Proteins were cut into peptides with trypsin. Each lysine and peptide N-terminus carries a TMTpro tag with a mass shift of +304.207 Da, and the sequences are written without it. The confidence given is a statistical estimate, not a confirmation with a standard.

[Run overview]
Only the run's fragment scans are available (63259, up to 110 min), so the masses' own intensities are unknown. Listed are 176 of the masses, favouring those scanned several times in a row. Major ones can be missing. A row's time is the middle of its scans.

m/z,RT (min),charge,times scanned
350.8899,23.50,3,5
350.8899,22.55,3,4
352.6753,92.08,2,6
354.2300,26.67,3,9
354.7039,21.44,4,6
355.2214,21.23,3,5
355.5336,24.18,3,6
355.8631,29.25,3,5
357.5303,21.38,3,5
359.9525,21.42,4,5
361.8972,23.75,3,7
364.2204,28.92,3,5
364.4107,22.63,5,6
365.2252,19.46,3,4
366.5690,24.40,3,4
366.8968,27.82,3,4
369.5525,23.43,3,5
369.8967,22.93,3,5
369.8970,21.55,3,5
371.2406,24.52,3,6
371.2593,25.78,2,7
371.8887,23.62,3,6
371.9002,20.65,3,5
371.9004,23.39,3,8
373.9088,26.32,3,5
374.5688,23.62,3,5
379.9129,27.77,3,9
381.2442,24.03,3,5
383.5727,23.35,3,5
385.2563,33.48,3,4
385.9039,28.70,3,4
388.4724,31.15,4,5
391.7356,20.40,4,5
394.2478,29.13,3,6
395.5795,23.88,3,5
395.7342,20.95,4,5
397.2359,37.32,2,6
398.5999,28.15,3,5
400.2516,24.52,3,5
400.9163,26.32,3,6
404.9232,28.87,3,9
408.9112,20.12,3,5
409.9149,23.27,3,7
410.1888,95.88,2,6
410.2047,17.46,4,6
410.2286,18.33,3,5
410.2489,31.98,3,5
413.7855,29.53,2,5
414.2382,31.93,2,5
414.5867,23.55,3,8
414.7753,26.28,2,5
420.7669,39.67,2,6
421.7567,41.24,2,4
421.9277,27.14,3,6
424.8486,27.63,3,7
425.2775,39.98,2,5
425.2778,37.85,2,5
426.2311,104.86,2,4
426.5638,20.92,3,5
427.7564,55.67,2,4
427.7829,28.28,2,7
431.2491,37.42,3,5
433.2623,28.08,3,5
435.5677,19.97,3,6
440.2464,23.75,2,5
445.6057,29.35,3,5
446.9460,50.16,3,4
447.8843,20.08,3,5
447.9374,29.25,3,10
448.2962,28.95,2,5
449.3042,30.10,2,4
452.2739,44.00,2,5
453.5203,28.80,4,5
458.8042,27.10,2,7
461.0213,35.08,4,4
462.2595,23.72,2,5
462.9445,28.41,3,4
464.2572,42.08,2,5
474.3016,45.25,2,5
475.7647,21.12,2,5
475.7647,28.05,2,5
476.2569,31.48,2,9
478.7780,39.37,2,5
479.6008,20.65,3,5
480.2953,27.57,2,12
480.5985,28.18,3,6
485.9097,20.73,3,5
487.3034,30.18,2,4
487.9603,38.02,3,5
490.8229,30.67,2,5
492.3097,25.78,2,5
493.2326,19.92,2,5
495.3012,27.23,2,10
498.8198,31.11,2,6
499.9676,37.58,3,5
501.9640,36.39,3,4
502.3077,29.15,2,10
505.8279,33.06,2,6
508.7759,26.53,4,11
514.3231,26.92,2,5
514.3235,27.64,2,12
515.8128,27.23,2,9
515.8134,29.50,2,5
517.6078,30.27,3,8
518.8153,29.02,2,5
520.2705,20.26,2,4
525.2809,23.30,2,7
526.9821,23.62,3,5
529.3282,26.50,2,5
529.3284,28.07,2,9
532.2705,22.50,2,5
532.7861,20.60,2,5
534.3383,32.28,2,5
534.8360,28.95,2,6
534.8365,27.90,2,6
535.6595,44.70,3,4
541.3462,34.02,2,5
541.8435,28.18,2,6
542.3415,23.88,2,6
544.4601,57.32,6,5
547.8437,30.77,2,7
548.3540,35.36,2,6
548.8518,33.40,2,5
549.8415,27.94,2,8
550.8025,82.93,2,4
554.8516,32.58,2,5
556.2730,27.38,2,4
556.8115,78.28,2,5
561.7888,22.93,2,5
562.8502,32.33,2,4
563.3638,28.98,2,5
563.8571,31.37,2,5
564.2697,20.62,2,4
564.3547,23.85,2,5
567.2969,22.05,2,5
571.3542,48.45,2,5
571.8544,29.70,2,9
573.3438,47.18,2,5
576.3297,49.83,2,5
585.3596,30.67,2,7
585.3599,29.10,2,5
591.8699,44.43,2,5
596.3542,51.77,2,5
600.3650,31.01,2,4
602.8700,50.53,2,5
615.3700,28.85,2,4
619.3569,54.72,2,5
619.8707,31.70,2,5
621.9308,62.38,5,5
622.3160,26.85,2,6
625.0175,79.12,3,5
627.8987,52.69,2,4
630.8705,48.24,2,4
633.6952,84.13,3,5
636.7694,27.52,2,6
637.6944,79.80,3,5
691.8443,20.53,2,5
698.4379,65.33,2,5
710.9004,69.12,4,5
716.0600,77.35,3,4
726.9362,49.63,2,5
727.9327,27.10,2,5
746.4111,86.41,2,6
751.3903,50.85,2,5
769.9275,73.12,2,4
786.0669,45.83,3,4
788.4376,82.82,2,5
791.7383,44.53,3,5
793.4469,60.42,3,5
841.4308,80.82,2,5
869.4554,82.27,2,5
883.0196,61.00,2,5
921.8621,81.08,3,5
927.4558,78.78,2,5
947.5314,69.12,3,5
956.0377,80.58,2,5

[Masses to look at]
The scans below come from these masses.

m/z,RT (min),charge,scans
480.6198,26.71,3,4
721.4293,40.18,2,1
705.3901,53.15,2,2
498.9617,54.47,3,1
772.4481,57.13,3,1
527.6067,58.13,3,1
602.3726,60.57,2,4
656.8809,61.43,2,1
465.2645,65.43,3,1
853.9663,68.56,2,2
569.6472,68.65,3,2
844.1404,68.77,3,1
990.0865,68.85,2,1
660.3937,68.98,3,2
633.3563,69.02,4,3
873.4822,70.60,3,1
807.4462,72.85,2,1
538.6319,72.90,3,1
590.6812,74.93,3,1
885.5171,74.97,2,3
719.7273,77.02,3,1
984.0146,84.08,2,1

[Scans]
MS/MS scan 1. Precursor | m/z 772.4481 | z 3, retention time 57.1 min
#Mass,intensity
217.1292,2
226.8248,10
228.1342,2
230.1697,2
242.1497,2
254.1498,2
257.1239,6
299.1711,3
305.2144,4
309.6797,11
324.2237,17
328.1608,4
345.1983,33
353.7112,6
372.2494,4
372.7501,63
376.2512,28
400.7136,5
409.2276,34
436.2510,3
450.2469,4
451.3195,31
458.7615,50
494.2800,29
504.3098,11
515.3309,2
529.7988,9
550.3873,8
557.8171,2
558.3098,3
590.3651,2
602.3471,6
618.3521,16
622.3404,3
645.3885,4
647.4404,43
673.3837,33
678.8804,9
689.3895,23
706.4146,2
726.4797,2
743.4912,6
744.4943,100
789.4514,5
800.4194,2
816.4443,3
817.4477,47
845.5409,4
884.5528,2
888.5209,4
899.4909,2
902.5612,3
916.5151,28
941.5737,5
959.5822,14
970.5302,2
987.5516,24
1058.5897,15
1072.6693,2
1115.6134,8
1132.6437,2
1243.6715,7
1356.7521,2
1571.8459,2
Peptide: AQNAQVAAGQLGGTPPVK
Confidence: 99%
Peak annotations: 228.1342 internal-QV | 242.1497 internal-QL | 257.1239 internal-AGQ | 299.1711 internal-AQV | 305.2144 cleaved tag | 324.2237 y3^2 | 328.1608 internal-AAGQ | 372.7501 y4^2 | 376.2512 b1 | 451.3195 y1 | 504.3098 b2 | 550.3873 y2 | 618.3521 b3 | 647.4404 y3 | 689.3895 b4 | 726.4797 y4-H2O | 744.4943 y4 | 789.4514 a5 | 800.4194 b5-NH3 | 817.4477 b5 | 845.5409 y5 | 884.5528 y6-H2O | 888.5209 a6 | 899.4909 b6-NH3 | 902.5612 y6 | 916.5151 b6 | 941.5737 y7-H2O | 959.5822 y7 | 987.5516 b7 | 1058.5897 b8 | 1072.6693 y8 | 1115.6134 b9 | 1243.6715 b10 | 1356.7521 b11 | 1571.8459 b14

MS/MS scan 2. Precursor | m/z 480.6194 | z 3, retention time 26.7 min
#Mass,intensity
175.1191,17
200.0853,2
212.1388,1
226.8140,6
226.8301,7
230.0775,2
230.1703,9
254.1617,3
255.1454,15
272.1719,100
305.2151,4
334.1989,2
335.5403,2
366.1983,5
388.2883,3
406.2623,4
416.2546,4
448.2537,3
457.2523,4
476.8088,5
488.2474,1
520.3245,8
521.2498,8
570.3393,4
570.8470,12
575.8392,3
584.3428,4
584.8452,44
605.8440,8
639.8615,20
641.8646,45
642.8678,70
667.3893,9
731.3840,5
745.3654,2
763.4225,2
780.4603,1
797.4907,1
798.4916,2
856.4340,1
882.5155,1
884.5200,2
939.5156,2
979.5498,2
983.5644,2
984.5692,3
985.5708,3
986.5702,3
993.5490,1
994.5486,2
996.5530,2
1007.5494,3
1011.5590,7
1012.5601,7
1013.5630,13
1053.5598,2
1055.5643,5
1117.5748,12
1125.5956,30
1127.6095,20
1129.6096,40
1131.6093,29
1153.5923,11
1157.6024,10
Peptide: TNKSEPR
Confidence: 75%
Peak annotations: 175.1191 y1 | 254.1617 y2-H2O | 255.1454 y2-NH3 | 272.1719 y2 | 305.2151 cleaved tag | 406.2623 b1 | 476.8088 b3^2 | 488.2474 y4 | 520.3245 b4^2 | 575.8392 b5-H2O^2 | 584.8452 b5^2 | 763.4225 internal-NKSE

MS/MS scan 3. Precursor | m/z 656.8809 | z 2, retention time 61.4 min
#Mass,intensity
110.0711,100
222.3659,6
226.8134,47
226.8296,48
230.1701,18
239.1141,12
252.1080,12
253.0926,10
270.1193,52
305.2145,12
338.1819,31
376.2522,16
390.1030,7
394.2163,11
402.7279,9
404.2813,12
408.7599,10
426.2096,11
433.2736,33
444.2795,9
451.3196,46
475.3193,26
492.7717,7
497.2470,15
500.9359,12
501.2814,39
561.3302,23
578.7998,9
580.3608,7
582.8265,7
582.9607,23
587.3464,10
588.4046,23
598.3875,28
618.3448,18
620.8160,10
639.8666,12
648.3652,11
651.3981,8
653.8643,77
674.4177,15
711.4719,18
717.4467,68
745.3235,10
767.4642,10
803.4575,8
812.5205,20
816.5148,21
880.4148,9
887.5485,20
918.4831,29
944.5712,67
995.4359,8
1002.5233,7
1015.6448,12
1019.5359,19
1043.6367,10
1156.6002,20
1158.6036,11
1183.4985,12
Peptide: AVLEVAGVHN
Confidence: 99%
Peak annotations: 110.0711 immonium H | 252.1080 y2-H2O | 253.0926 y2-NH3 | 270.1193 y2 | 305.2145 cleaved tag | 376.2522 b1 | 426.2096 y4 | 475.3193 b2 | 497.2470 y5 | 588.4046 b3 | 648.3652 parent-NH3^2 | 717.4467 b4 | 816.5148 b5 | 887.5485 b6 | 944.5712 b7 | 1015.6448 a8 | 1043.6367 b8

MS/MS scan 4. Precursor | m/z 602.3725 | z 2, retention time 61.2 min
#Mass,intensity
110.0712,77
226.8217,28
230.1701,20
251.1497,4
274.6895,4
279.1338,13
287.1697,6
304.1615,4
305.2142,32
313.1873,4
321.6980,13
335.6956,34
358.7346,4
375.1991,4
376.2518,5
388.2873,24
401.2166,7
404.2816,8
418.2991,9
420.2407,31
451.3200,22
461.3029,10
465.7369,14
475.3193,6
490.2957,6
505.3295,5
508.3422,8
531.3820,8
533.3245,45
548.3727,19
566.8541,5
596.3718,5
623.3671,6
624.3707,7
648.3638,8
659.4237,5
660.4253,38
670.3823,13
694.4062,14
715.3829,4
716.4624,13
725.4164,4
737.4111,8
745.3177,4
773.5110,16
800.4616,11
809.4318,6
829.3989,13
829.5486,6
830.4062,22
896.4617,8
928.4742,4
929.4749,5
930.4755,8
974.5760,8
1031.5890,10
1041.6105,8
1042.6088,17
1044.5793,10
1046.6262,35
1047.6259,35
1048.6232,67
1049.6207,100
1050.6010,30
Peptide: VAQIIAER
Confidence: 90%
Peak annotations: 304.1615 y2 | 305.2142 cleaved tag | 375.1991 y3 | 404.2816 b1 | 475.3193 b2 | 716.4624 b4 | 800.4616 y7 | 829.5486 b5

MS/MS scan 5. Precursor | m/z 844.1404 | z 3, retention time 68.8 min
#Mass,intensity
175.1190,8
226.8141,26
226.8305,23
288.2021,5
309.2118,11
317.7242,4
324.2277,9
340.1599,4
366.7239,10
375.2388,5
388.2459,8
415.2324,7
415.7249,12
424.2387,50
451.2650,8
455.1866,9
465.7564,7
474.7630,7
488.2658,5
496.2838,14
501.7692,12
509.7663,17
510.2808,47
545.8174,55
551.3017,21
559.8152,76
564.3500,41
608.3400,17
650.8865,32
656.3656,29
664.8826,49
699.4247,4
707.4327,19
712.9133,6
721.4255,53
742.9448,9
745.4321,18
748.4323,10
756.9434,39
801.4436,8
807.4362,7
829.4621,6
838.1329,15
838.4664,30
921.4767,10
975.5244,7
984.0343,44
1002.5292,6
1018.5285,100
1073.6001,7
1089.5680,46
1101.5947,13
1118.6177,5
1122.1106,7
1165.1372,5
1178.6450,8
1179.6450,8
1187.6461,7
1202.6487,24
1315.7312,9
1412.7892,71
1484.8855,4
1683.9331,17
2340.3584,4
Peptide: RRDDTAVPLLAPNQDIYLR
Confidence: 99%
Peak annotations: 175.1190 y1 | 288.2021 y2 | 309.2118 b2^2 | 324.2277 internal-PLL | 340.1599 internal-PNQ | 366.7239 b3^2 | 415.2324 b4-H2O^2 | 415.7249 b4-NH3^2 | 424.2387 b4^2 | 451.2650 y3 | 455.1866 internal-PNQD | 465.7564 b5-H2O^2 | 474.7630 b5^2 | 501.7692 b6-NH3^2 | 509.7663 y8^2 | 510.2808 b6^2 | 551.3017 b7-NH3^2 | 559.8152 b7^2 | 564.3500 y4 | 608.3400 b8^2 | 656.3656 b9-NH3^2 | 664.8826 b9^2 | 712.9133 b10-NH3^2 | 721.4255 b10^2 | 748.4323 b11-NH3^2 | 756.9434 b11^2 | 807.4362 y6 | 829.4621 b4-H2O | 838.1329 parent-H2O^3 | 838.4664 parent-NH3^3 | 921.4767 y7 | 975.5244 b15-NH3^2 | 984.0343 b15^2 | 1002.5292 b6-NH3 | 1018.5285 y8 | 1089.5680 y9 | 1101.5947 b7-NH3 | 1118.6177 b7 | 1122.1106 b17^2 | 1178.6450 b18^2 | 1202.6487 y10 | 1315.7312 y11 | 1412.7892 y12 | 1683.9331 y15

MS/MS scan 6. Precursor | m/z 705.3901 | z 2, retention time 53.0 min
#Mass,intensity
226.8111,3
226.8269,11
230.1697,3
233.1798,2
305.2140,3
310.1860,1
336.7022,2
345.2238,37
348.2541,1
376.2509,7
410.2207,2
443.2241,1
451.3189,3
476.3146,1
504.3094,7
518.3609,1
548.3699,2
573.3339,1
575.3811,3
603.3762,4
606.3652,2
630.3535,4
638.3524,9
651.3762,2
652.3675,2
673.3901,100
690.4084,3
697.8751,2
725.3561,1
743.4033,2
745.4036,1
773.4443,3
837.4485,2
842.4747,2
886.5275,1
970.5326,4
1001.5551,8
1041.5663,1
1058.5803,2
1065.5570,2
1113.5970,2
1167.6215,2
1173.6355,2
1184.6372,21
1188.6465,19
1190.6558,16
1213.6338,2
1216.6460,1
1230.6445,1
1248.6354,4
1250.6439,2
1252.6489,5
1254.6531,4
Peptide: AQVSM[Oxidation]LDGIR
Confidence: 99%
Peak annotations: 305.2140 cleaved tag | 345.2238 y3 | 348.2541 a1 | 376.2509 b1 | 443.2241 y4-NH3 | 476.3146 a2 | 504.3094 b2 | 573.3339 y5 | 575.3811 a3 | 603.3762 b3 | 673.3901 parent-CH4SO^2 | 690.4084 b4 | 743.4033 y7-CH4SO | 773.4443 b5-CH4SO | 837.4485 b5 | 842.4747 y8-CH4SO | 886.5275 b6-CH4SO | 970.5326 y9-CH4SO | 1001.5551 b7-CH4SO | 1058.5803 b8-CH4SO | 1065.5570 b7

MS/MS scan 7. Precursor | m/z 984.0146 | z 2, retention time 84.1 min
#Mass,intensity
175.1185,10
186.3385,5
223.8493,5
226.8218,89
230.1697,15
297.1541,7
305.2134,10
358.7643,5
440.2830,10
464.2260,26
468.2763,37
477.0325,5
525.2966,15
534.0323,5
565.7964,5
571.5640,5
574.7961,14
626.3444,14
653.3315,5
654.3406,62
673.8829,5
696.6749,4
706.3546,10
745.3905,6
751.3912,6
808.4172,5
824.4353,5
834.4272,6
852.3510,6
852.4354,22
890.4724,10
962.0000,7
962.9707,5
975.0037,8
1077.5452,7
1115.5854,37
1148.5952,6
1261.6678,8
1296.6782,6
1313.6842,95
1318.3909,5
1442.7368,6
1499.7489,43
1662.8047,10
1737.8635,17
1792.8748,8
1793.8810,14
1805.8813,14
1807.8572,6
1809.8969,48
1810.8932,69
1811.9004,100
Peptide: YGEPTPQALLESAMR
Confidence: 99%
Peak annotations: 175.1185 y1 | 297.1541 internal-PQA | 305.2134 cleaved tag | 440.2830 a1 | 464.2260 y4 | 468.2763 b1 | 525.2966 b2 | 626.3444 a3 | 654.3406 b3 | 706.3546 y6 | 751.3912 b4 | 834.4272 b5-H2O | 852.4354 b5 | 890.4724 y8 | 975.0037 parent-H2O^2 | 1077.5452 b7 | 1115.5854 y10 | 1148.5952 b8 | 1261.6678 b9 | 1313.6842 y12 | 1442.7368 y13 | 1499.7489 y14

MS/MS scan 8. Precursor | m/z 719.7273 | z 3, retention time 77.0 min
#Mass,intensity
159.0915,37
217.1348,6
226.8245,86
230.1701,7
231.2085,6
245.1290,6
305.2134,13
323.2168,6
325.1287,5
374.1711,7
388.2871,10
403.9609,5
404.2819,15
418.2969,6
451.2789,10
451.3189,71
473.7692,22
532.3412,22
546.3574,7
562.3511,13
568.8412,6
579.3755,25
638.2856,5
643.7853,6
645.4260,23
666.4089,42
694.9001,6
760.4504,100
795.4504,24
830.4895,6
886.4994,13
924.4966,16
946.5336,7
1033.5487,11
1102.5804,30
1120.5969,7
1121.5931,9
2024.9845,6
Peptide: VQLDWSSIEESQK
Confidence: 99%
Peak annotations: 159.0915 immonium W | 305.2134 cleaved tag | 404.2819 b1 | 451.3189 y1 | 532.3412 b2 | 562.3511 y2-NH3 | 579.3755 y2 | 645.4260 b3 | 666.4089 y3 | 760.4504 b4 | 795.4504 y4 | 924.4966 y5 | 946.5336 b5 | 1033.5487 b6 | 1102.5804 b7-H2O | 1120.5969 b7 | 1121.5931 b7 isotope

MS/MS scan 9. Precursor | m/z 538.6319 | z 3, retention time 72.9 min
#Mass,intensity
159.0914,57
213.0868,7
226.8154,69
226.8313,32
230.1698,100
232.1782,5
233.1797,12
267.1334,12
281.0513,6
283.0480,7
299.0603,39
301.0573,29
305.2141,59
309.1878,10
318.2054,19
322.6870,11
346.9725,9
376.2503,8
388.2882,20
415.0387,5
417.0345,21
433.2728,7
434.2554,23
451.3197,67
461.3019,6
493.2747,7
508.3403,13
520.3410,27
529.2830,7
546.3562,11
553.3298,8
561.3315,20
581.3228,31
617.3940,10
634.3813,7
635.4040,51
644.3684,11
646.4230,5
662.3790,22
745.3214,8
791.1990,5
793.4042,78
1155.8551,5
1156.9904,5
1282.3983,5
Peptide: EFPDWPSK
Confidence: 95%
Peak annotations: 159.0914 immonium W | 305.2141 cleaved tag | 318.2054 y3^2 | 434.2554 b1 | 451.3197 y1 | 520.3410 y2-H2O | 553.3298 a2 | 581.3228 b2 | 617.3940 y3-H2O | 635.4040 y3 | 793.4042 b4

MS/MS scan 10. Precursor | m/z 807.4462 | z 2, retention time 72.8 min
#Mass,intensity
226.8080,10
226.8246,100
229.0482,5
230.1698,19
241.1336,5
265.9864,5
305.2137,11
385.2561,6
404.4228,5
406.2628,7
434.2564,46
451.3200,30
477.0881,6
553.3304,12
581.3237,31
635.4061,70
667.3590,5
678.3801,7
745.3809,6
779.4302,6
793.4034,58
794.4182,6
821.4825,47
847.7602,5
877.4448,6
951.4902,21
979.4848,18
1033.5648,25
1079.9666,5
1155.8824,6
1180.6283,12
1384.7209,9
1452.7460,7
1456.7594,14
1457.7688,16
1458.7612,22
Same neutral mass as scan 9, at another charge and at about the same time. Shared peaks include that scan's b1, b2, b4, y1 and y3.
Peptide: EFPDWPSK
Confidence: 99%
Peak annotations: 305.2137 cleaved tag | 406.2628 a1 | 434.2564 b1 | 451.3200 y1 | 553.3304 a2 | 581.3237 b2 | 635.4061 y3 | 678.3801 b3 | 793.4034 b4 | 821.4825 y4 | 951.4902 a5 | 979.4848 b5 | 1033.5648 y6 | 1180.6283 y7

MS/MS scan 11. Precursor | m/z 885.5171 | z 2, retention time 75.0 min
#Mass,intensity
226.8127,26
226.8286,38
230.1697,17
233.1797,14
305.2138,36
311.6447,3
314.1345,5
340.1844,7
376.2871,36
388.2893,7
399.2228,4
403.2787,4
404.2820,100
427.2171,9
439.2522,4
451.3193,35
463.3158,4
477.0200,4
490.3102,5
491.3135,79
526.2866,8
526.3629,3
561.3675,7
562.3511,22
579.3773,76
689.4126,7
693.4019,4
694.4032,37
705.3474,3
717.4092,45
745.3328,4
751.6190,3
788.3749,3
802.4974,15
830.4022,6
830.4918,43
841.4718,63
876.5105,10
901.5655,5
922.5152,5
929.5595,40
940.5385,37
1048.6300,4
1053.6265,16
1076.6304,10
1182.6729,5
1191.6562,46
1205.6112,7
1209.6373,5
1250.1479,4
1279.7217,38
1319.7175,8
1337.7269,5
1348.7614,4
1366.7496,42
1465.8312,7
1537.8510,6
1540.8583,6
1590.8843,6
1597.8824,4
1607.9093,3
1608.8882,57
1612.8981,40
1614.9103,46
Peptide: VSPEIVFDQK
Confidence: 99%
Peak annotations: 305.2138 cleaved tag | 314.1345 internal-SPE | 340.1844 internal-PEI | 376.2871 a1 | 404.2820 b1 | 427.2171 internal-SPEI | 439.2522 internal-PEIV | 451.3193 y1 | 463.3158 a2 | 491.3135 b2 | 561.3675 y2-H2O | 562.3511 y2-NH3 | 579.3773 y2 | 689.4126 a4 | 694.4032 y3 | 717.4092 b4 | 802.4974 a5 | 830.4918 b5 | 841.4718 y4 | 876.5105 parent-H2O^2 | 901.5655 a6 | 929.5595 b6 | 940.5385 y5 | 1048.6300 a7 | 1053.6265 y6 | 1076.6304 b7 | 1182.6729 y7 | 1191.6562 b8 | 1279.7217 y8 | 1319.7175 b9 | 1366.7496 y9

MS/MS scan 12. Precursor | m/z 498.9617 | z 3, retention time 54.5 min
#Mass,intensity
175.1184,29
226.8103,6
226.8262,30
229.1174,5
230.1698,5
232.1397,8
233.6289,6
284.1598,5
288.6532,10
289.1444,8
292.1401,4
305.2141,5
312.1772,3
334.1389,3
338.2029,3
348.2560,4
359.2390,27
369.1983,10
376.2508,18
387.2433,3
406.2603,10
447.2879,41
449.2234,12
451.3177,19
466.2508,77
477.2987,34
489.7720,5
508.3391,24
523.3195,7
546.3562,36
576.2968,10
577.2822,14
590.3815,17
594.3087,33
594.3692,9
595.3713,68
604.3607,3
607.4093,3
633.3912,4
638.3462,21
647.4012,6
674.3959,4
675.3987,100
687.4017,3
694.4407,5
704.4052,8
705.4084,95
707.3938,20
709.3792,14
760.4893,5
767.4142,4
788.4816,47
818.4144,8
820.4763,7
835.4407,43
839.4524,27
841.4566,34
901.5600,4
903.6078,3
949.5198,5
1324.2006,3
Peptide: AAVELIQPGHR
Confidence: 99%
Peak annotations: 175.1184 y1 | 229.1174 internal-VE | 233.6289 y4^2 | 289.1444 y5-NH3^2 | 292.1401 internal-PGH | 305.2141 cleaved tag | 312.1772 y2 | 348.2560 a1 | 369.1983 y3 | 376.2508 b1 | 447.2879 b2 | 449.2234 y4-NH3 | 466.2508 y4 | 546.3562 b3 | 577.2822 y5-NH3 | 594.3087 y5 | 647.4012 a4 | 675.3987 b4 | 707.3938 y6 | 760.4893 a5 | 788.4816 b5 | 820.4763 y7 | 901.5600 b6 | 949.5198 y8

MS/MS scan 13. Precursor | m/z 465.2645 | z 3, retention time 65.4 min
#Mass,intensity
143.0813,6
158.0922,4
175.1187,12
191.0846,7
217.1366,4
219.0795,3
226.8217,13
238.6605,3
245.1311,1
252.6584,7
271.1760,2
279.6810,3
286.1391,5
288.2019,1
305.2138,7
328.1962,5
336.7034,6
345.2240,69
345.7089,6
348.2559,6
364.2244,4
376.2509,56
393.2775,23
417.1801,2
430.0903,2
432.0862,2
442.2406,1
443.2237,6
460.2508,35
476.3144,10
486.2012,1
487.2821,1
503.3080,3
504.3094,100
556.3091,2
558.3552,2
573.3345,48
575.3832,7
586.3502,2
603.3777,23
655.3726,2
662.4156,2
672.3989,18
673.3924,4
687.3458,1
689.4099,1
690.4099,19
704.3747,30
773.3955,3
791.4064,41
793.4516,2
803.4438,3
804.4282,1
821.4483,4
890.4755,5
Against scan 6, the neutral mass is about 15.99 Da lighter. Shared peaks include scan 6's b1, b2, b3, b4, y3 and y5. Shifted by that mass: that scan's b5 to 821.4483.
Peptide: AQVSMLDGIR
Confidence: 99%
Peak annotations: 158.0922 y1-NH3 | 175.1187 y1 | 191.0846 internal-SM-CO | 217.1366 internal-ML-CO | 219.0795 internal-SM | 245.1311 internal-ML | 271.1760 y2-NH3 | 286.1391 internal-LDG | 288.2019 y2 | 305.2138 cleaved tag | 328.1962 y3-NH3 | 345.2240 y3 | 348.2559 a1 | 376.2509 b1 | 417.1801 internal-MLDG | 442.2406 y4-H2O | 443.2237 y4-NH3 | 460.2508 y4 | 476.3144 a2 | 487.2821 b2-NH3 | 504.3094 b2 | 556.3091 y5-NH3 | 573.3345 y5 | 575.3832 a3 | 586.3502 b3-NH3 | 603.3777 b3 | 662.4156 a4 | 672.3989 b4-H2O | 687.3458 y6-NH3 | 690.4099 b4 | 704.3747 y6 | 773.3955 y7-H2O | 791.4064 y7 | 793.4516 a5 | 803.4438 b5-H2O | 804.4282 b5-NH3 | 821.4483 b5 | 890.4755 y8

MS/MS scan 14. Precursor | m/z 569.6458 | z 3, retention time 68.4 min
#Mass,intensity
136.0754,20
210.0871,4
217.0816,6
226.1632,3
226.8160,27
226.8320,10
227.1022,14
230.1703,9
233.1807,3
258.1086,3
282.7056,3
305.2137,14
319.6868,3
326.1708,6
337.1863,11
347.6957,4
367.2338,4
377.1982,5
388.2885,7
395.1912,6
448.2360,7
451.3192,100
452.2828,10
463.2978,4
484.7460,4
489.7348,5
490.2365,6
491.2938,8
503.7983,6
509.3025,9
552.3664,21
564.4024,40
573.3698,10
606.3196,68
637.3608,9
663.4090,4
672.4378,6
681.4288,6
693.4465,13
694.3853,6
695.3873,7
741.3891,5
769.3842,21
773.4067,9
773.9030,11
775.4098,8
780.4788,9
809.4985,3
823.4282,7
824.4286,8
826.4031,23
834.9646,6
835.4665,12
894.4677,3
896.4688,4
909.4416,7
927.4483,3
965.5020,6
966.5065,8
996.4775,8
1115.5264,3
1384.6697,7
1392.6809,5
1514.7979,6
Peptide: WDYGTSELK
Confidence: 99%
Peak annotations: 136.0754 immonium Y | 217.0816 internal-SE | 226.1632 y1^2 | 282.7056 y2^2 | 305.2137 cleaved tag | 451.3192 y1 | 463.2978 a1 | 491.2938 b1 | 564.4024 y2 | 606.3196 b2 | 693.4465 y3 | 741.3891 a3 | 769.3842 b3 | 780.4788 y4 | 826.4031 b4 | 909.4416 b5-H2O | 927.4483 b5 | 996.4775 b6-H2O
Probable co-eluting peptide: FGQGEAAPVVAPAPAPAPEVQTK/5 at m/z 568.92, with 509.3025 b2 | 552.3664 y2 | 637.3608 b3 | 694.3853 b4 | 823.4282 b5 | 894.4677 b6 | 965.5020 b7

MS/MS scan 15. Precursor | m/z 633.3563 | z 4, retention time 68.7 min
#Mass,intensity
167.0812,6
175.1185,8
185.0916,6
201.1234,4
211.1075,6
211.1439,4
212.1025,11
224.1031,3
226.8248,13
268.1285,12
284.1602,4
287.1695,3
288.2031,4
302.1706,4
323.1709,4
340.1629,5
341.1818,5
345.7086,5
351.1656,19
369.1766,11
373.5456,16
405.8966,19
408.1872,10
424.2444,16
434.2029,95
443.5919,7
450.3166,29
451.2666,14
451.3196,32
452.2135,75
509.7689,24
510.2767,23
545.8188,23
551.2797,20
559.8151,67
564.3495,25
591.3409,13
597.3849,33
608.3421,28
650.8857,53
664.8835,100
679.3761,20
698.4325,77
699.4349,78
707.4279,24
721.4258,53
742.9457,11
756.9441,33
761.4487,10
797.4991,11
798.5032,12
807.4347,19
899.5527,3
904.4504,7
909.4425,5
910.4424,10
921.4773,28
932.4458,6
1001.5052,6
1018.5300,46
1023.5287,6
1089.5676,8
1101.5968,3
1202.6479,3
The same neutral mass as scan 5, in a different charge state and at about the same time. Shared peaks include that scan's y3, y4, y6, y7, y8, y8^2, y9 and y10.
Peptide: RRDDTAVPLLAPNQDIYLR
Confidence: 99%
Peak annotations: 175.1185 y1 | 211.1439 internal-PL | 212.1025 internal-PN | 288.2031 y2 | 340.1629 internal-PNQ | 373.5456 b7^3 | 405.8966 b8^3 | 443.5919 b9^3 | 451.2666 y3 | 509.7689 y8^2 | 510.2767 b6^2 | 559.8151 b7^2 | 564.3495 y4 | 608.3421 b8^2 | 664.8835 b9^2 | 679.3761 y5 | 721.4258 b10^2 | 756.9441 b11^2 | 807.4347 y6 | 904.4504 y7-NH3 | 921.4773 y7 | 1001.5052 y8-NH3 | 1018.5300 y8 | 1089.5676 y9 | 1101.5968 b7-NH3 | 1202.6479 y10

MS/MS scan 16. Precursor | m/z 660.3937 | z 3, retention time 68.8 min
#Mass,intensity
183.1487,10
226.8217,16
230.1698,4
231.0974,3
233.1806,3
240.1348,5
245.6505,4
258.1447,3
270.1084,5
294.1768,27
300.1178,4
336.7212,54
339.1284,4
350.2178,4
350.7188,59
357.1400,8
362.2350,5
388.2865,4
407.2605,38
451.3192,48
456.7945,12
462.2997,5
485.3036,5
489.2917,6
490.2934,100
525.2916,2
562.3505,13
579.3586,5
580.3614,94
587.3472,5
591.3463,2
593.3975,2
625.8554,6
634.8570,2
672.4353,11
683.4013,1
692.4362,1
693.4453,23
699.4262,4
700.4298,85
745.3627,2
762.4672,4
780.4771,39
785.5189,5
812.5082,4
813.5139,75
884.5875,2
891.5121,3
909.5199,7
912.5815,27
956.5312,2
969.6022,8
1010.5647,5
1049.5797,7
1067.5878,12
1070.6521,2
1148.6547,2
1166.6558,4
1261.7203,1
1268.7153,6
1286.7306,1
Peptide: GQPILVGTESIEK
Confidence: 99%
Peak annotations: 231.0974 internal-TE | 240.1348 internal-VGT-H2O | 258.1447 internal-VGT | 362.2350 b1 | 451.3192 y1 | 462.2997 a2 | 490.2934 b2 | 525.2916 y7-H2O^2 | 562.3505 y2-H2O | 580.3614 y2 | 587.3472 b3 | 672.4353 a4 | 683.4013 b4-NH3 | 693.4453 y3 | 700.4298 b4 | 762.4672 y4-H2O | 780.4771 y4 | 785.5189 a5 | 813.5139 b5 | 884.5875 a6 | 891.5121 y5-H2O | 909.5199 y5 | 912.5815 b6 | 969.6022 b7 | 1010.5647 y6 | 1049.5797 y7-H2O | 1067.5878 y7 | 1070.6521 b8 | 1148.6547 y8-H2O | 1166.6558 y8 | 1261.7203 y9-H2O | 1268.7153 b10-H2O | 1286.7306 b10

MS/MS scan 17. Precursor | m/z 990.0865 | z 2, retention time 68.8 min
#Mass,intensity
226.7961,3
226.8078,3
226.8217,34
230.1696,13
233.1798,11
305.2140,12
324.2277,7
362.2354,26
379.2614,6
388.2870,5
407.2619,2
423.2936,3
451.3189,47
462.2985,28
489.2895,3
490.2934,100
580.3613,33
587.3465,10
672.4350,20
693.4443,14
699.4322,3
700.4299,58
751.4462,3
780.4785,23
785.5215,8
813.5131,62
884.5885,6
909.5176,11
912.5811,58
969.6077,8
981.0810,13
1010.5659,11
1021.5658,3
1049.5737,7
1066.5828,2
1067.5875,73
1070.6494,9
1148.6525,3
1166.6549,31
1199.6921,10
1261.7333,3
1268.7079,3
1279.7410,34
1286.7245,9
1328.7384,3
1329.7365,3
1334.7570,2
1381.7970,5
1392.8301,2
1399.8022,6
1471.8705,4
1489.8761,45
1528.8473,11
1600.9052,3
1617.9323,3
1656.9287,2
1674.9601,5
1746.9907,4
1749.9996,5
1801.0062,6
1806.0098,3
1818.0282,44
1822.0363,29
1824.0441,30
The same neutral mass as scan 16, in a different charge state and at about the same time. Shared peaks include that scan's y1, y2, y3, y4, y5, y6, y7 and y8.
Peptide: GQPILVGTESIEK
Confidence: 99%
Peak annotations: 305.2140 cleaved tag | 324.2277 internal-PIL | 362.2354 b1 | 423.2936 internal-PILV | 451.3189 y1 | 462.2985 a2 | 490.2934 b2 | 580.3613 y2 | 587.3465 b3 | 672.4350 a4 | 693.4443 y3 | 700.4299 b4 | 780.4785 y4 | 785.5215 a5 | 813.5131 b5 | 884.5885 a6 | 909.5176 y5 | 912.5811 b6 | 969.6077 b7 | 981.0810 parent-H2O^2 | 1010.5659 y6 | 1049.5737 y7-H2O | 1067.5875 y7 | 1070.6494 b8 | 1148.6525 y8-H2O | 1166.6549 y8 | 1199.6921 b9 | 1261.7333 y9-H2O | 1268.7079 b10-H2O | 1279.7410 y9 | 1286.7245 b10 | 1381.7970 b11-H2O | 1392.8301 y10 | 1399.8022 b11 | 1471.8705 y11-H2O | 1489.8761 y11 | 1528.8473 b12 | 1600.9052 y12-NH3 | 1617.9323 y12

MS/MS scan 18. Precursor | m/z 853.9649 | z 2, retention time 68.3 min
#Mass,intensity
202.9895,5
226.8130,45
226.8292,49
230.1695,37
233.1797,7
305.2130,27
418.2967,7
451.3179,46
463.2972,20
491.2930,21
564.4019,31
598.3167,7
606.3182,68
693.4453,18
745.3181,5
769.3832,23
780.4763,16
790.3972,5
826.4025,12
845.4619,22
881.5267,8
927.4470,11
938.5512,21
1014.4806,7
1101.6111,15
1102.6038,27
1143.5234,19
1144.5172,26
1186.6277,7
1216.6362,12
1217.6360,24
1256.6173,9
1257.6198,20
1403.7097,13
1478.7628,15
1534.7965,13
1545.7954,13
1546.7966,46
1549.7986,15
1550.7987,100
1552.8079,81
Same neutral mass as scan 14, at another charge and at about the same time. Recurring here: that scan's b2, b3, b4, b5, y1, y2, y3 and y4.
Peptide: WDYGTSELK
Confidence: 99%
Peak annotations: 305.2130 cleaved tag | 451.3179 y1 | 463.2972 a1 | 491.2930 b1 | 564.4019 y2 | 606.3182 b2 | 693.4453 y3 | 769.3832 b3 | 780.4763 y4 | 826.4025 b4 | 881.5267 y5 | 927.4470 b5 | 938.5512 y6 | 1014.4806 b6 | 1101.6111 y7 | 1143.5234 b7 | 1144.5172 b7 isotope | 1216.6362 y8 | 1256.6173 b8

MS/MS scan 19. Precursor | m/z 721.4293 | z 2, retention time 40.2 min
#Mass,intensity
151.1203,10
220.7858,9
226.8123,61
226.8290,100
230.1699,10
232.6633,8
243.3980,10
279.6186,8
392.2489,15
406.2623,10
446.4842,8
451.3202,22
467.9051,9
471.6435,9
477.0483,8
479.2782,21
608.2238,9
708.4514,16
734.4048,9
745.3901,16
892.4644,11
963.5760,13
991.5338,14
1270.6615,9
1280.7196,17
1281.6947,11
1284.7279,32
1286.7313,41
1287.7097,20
Peptide: SSPSASAVK
Confidence: 98%
Peak annotations: 392.2489 b1 | 451.3202 y1 | 479.2782 b2 | 708.4514 y4 | 734.4048 b5 | 892.4644 b7 | 963.5760 y7 | 991.5338 b8

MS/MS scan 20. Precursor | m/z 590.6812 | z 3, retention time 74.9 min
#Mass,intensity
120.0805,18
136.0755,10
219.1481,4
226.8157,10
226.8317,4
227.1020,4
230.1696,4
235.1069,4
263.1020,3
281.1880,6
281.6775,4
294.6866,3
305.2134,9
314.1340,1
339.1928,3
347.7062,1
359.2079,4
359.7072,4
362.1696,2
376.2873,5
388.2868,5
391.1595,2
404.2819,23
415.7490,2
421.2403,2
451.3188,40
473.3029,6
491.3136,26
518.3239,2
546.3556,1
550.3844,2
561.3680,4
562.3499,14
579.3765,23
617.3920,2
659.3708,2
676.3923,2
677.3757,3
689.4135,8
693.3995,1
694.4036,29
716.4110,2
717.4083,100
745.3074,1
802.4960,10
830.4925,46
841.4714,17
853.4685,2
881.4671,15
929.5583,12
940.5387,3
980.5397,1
The same neutral mass as scan 11, at another charge and at about the same time. Shared peaks include that scan's b4, b5, b6, y1, y2, y3, y4 and y5.
Peptide: VSPEIVFDQK
Confidence: 99%
Peak annotations: 120.0805 immonium F | 227.1020 internal-PE | 235.1069 internal-FD-CO | 263.1020 internal-FD | 281.6775 y2-NH3^2 | 305.2134 cleaved tag | 314.1340 internal-SPE | 339.1928 y3-NH3^2 | 347.7062 y3^2 | 362.1696 internal-VFD | 376.2873 a1 | 391.1595 internal-FDQ | 404.2819 b1 | 421.2403 y4^2 | 451.3188 y1 | 473.3029 b2-H2O | 491.3136 b2 | 561.3680 y2-H2O | 562.3499 y2-NH3 | 579.3765 y2 | 676.3923 y3-H2O | 677.3757 y3-NH3 | 689.4135 a4 | 694.4036 y3 | 717.4083 b4 | 802.4960 a5 | 830.4925 b5 | 841.4714 y4 | 929.5583 b6 | 940.5387 y5

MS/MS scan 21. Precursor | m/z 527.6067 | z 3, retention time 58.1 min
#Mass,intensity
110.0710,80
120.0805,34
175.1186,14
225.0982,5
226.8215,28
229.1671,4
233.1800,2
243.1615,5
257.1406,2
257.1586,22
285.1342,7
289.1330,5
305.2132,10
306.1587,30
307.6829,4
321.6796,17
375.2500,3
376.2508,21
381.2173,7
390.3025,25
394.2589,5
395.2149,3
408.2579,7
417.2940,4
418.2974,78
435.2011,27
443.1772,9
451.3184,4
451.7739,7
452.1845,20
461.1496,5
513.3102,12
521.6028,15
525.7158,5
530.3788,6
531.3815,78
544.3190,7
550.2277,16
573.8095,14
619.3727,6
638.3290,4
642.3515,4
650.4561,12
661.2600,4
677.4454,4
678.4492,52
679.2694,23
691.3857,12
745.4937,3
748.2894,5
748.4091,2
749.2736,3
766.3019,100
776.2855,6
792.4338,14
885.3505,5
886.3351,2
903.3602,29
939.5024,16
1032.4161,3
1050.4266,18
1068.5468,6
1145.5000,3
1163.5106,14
Peptide: IIFHSEDEMR
Confidence: 99%
Peak annotations: 110.0710 immonium H | 120.0805 immonium F | 175.1186 y1 | 225.0982 internal-HS | 257.1406 internal-FH-CO | 285.1342 internal-FH | 289.1330 y2-NH3 | 305.2132 cleaved tag | 306.1587 y2 | 390.3025 a1 | 408.2579 b4^2 | 418.2974 b1 | 435.2011 y3 | 443.1772 y7-H2O^2 | 451.7739 b5^2 | 452.1845 y7^2 | 461.1496 internal-SEDE | 521.6028 parent-H2O^3 | 525.7158 y8^2 | 531.3815 b2 | 550.2277 y4 | 573.8095 b7^2 | 638.3290 b8^2 | 650.4561 a3 | 661.2600 y5-H2O | 678.4492 b3 | 679.2694 y5 | 748.2894 y6-H2O | 749.2736 y6-NH3 | 766.3019 y6 | 885.3505 y7-H2O | 886.3351 y7-NH3 | 903.3602 y7 | 1032.4161 y8-H2O | 1050.4266 y8 | 1145.5000 y9-H2O | 1163.5106 y9
Probable co-eluting peptide: AHEFTFQQLR/3 at m/z 527.62, with 513.3102 b2 | 544.3190 y4 | 642.3515 b3 | 691.3857 y5 | 792.4338 y6 | 939.5024 y7 | 1068.5468 y8

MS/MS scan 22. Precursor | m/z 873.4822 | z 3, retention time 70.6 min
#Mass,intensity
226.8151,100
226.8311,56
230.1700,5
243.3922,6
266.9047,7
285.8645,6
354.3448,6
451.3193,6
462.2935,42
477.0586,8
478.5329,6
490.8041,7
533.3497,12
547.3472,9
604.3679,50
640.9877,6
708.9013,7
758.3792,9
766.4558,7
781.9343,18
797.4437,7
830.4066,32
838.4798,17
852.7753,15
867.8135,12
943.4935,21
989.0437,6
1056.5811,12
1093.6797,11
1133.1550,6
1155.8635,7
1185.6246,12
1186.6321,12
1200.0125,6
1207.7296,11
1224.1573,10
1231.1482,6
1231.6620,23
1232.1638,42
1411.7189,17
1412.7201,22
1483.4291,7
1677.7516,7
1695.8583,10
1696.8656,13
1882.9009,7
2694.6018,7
Peptide: KADGINPEELLGNSSAAAPR
Confidence: 90%
Peak annotations: 462.2935 b3^2 | 490.8041 b4^2 | 547.3472 b5^2 | 604.3679 b6^2 | 708.9013 b8-NH3^2 | 781.9343 b9^2 | 830.4066 y9 | 838.4798 b10^2 | 867.8135 parent-NH3^3 | 943.4935 y10 | 1056.5811 y11 | 1093.6797 b5 | 1185.6246 y12 | 1186.6321 y12 isotope | 1207.7296 b6 | 1411.7189 y14 | 1412.7201 y14 isotope | 1695.8583 y17 | 1696.8656 y17 isotope

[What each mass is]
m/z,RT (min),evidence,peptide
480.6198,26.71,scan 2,TNKSEPR (uncertain)
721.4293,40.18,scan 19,SSPSASAVK
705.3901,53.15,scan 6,AQVSM[Oxidation]LDGIR
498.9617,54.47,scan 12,AAVELIQPGHR
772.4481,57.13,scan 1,AQNAQVAAGQLGGTPPVK
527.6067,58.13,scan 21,IIFHSEDEMR
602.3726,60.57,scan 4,VAQIIAER
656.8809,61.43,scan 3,AVLEVAGVHN
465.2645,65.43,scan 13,AQVSMLDGIR
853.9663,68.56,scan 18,WDYGTSELK
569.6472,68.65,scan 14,WDYGTSELK
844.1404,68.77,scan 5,RRDDTAVPLLAPNQDIYLR
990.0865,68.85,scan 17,GQPILVGTESIEK
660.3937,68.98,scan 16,GQPILVGTESIEK
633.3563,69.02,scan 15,RRDDTAVPLLAPNQDIYLR
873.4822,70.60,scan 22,KADGINPEELLGNSSAAAPR
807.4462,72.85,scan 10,EFPDWPSK
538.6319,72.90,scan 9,EFPDWPSK
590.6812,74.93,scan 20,VSPEIVFDQK
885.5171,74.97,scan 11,VSPEIVFDQK
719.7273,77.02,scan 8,VQLDWSSIEESQK
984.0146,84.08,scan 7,YGEPTPQALLESAMR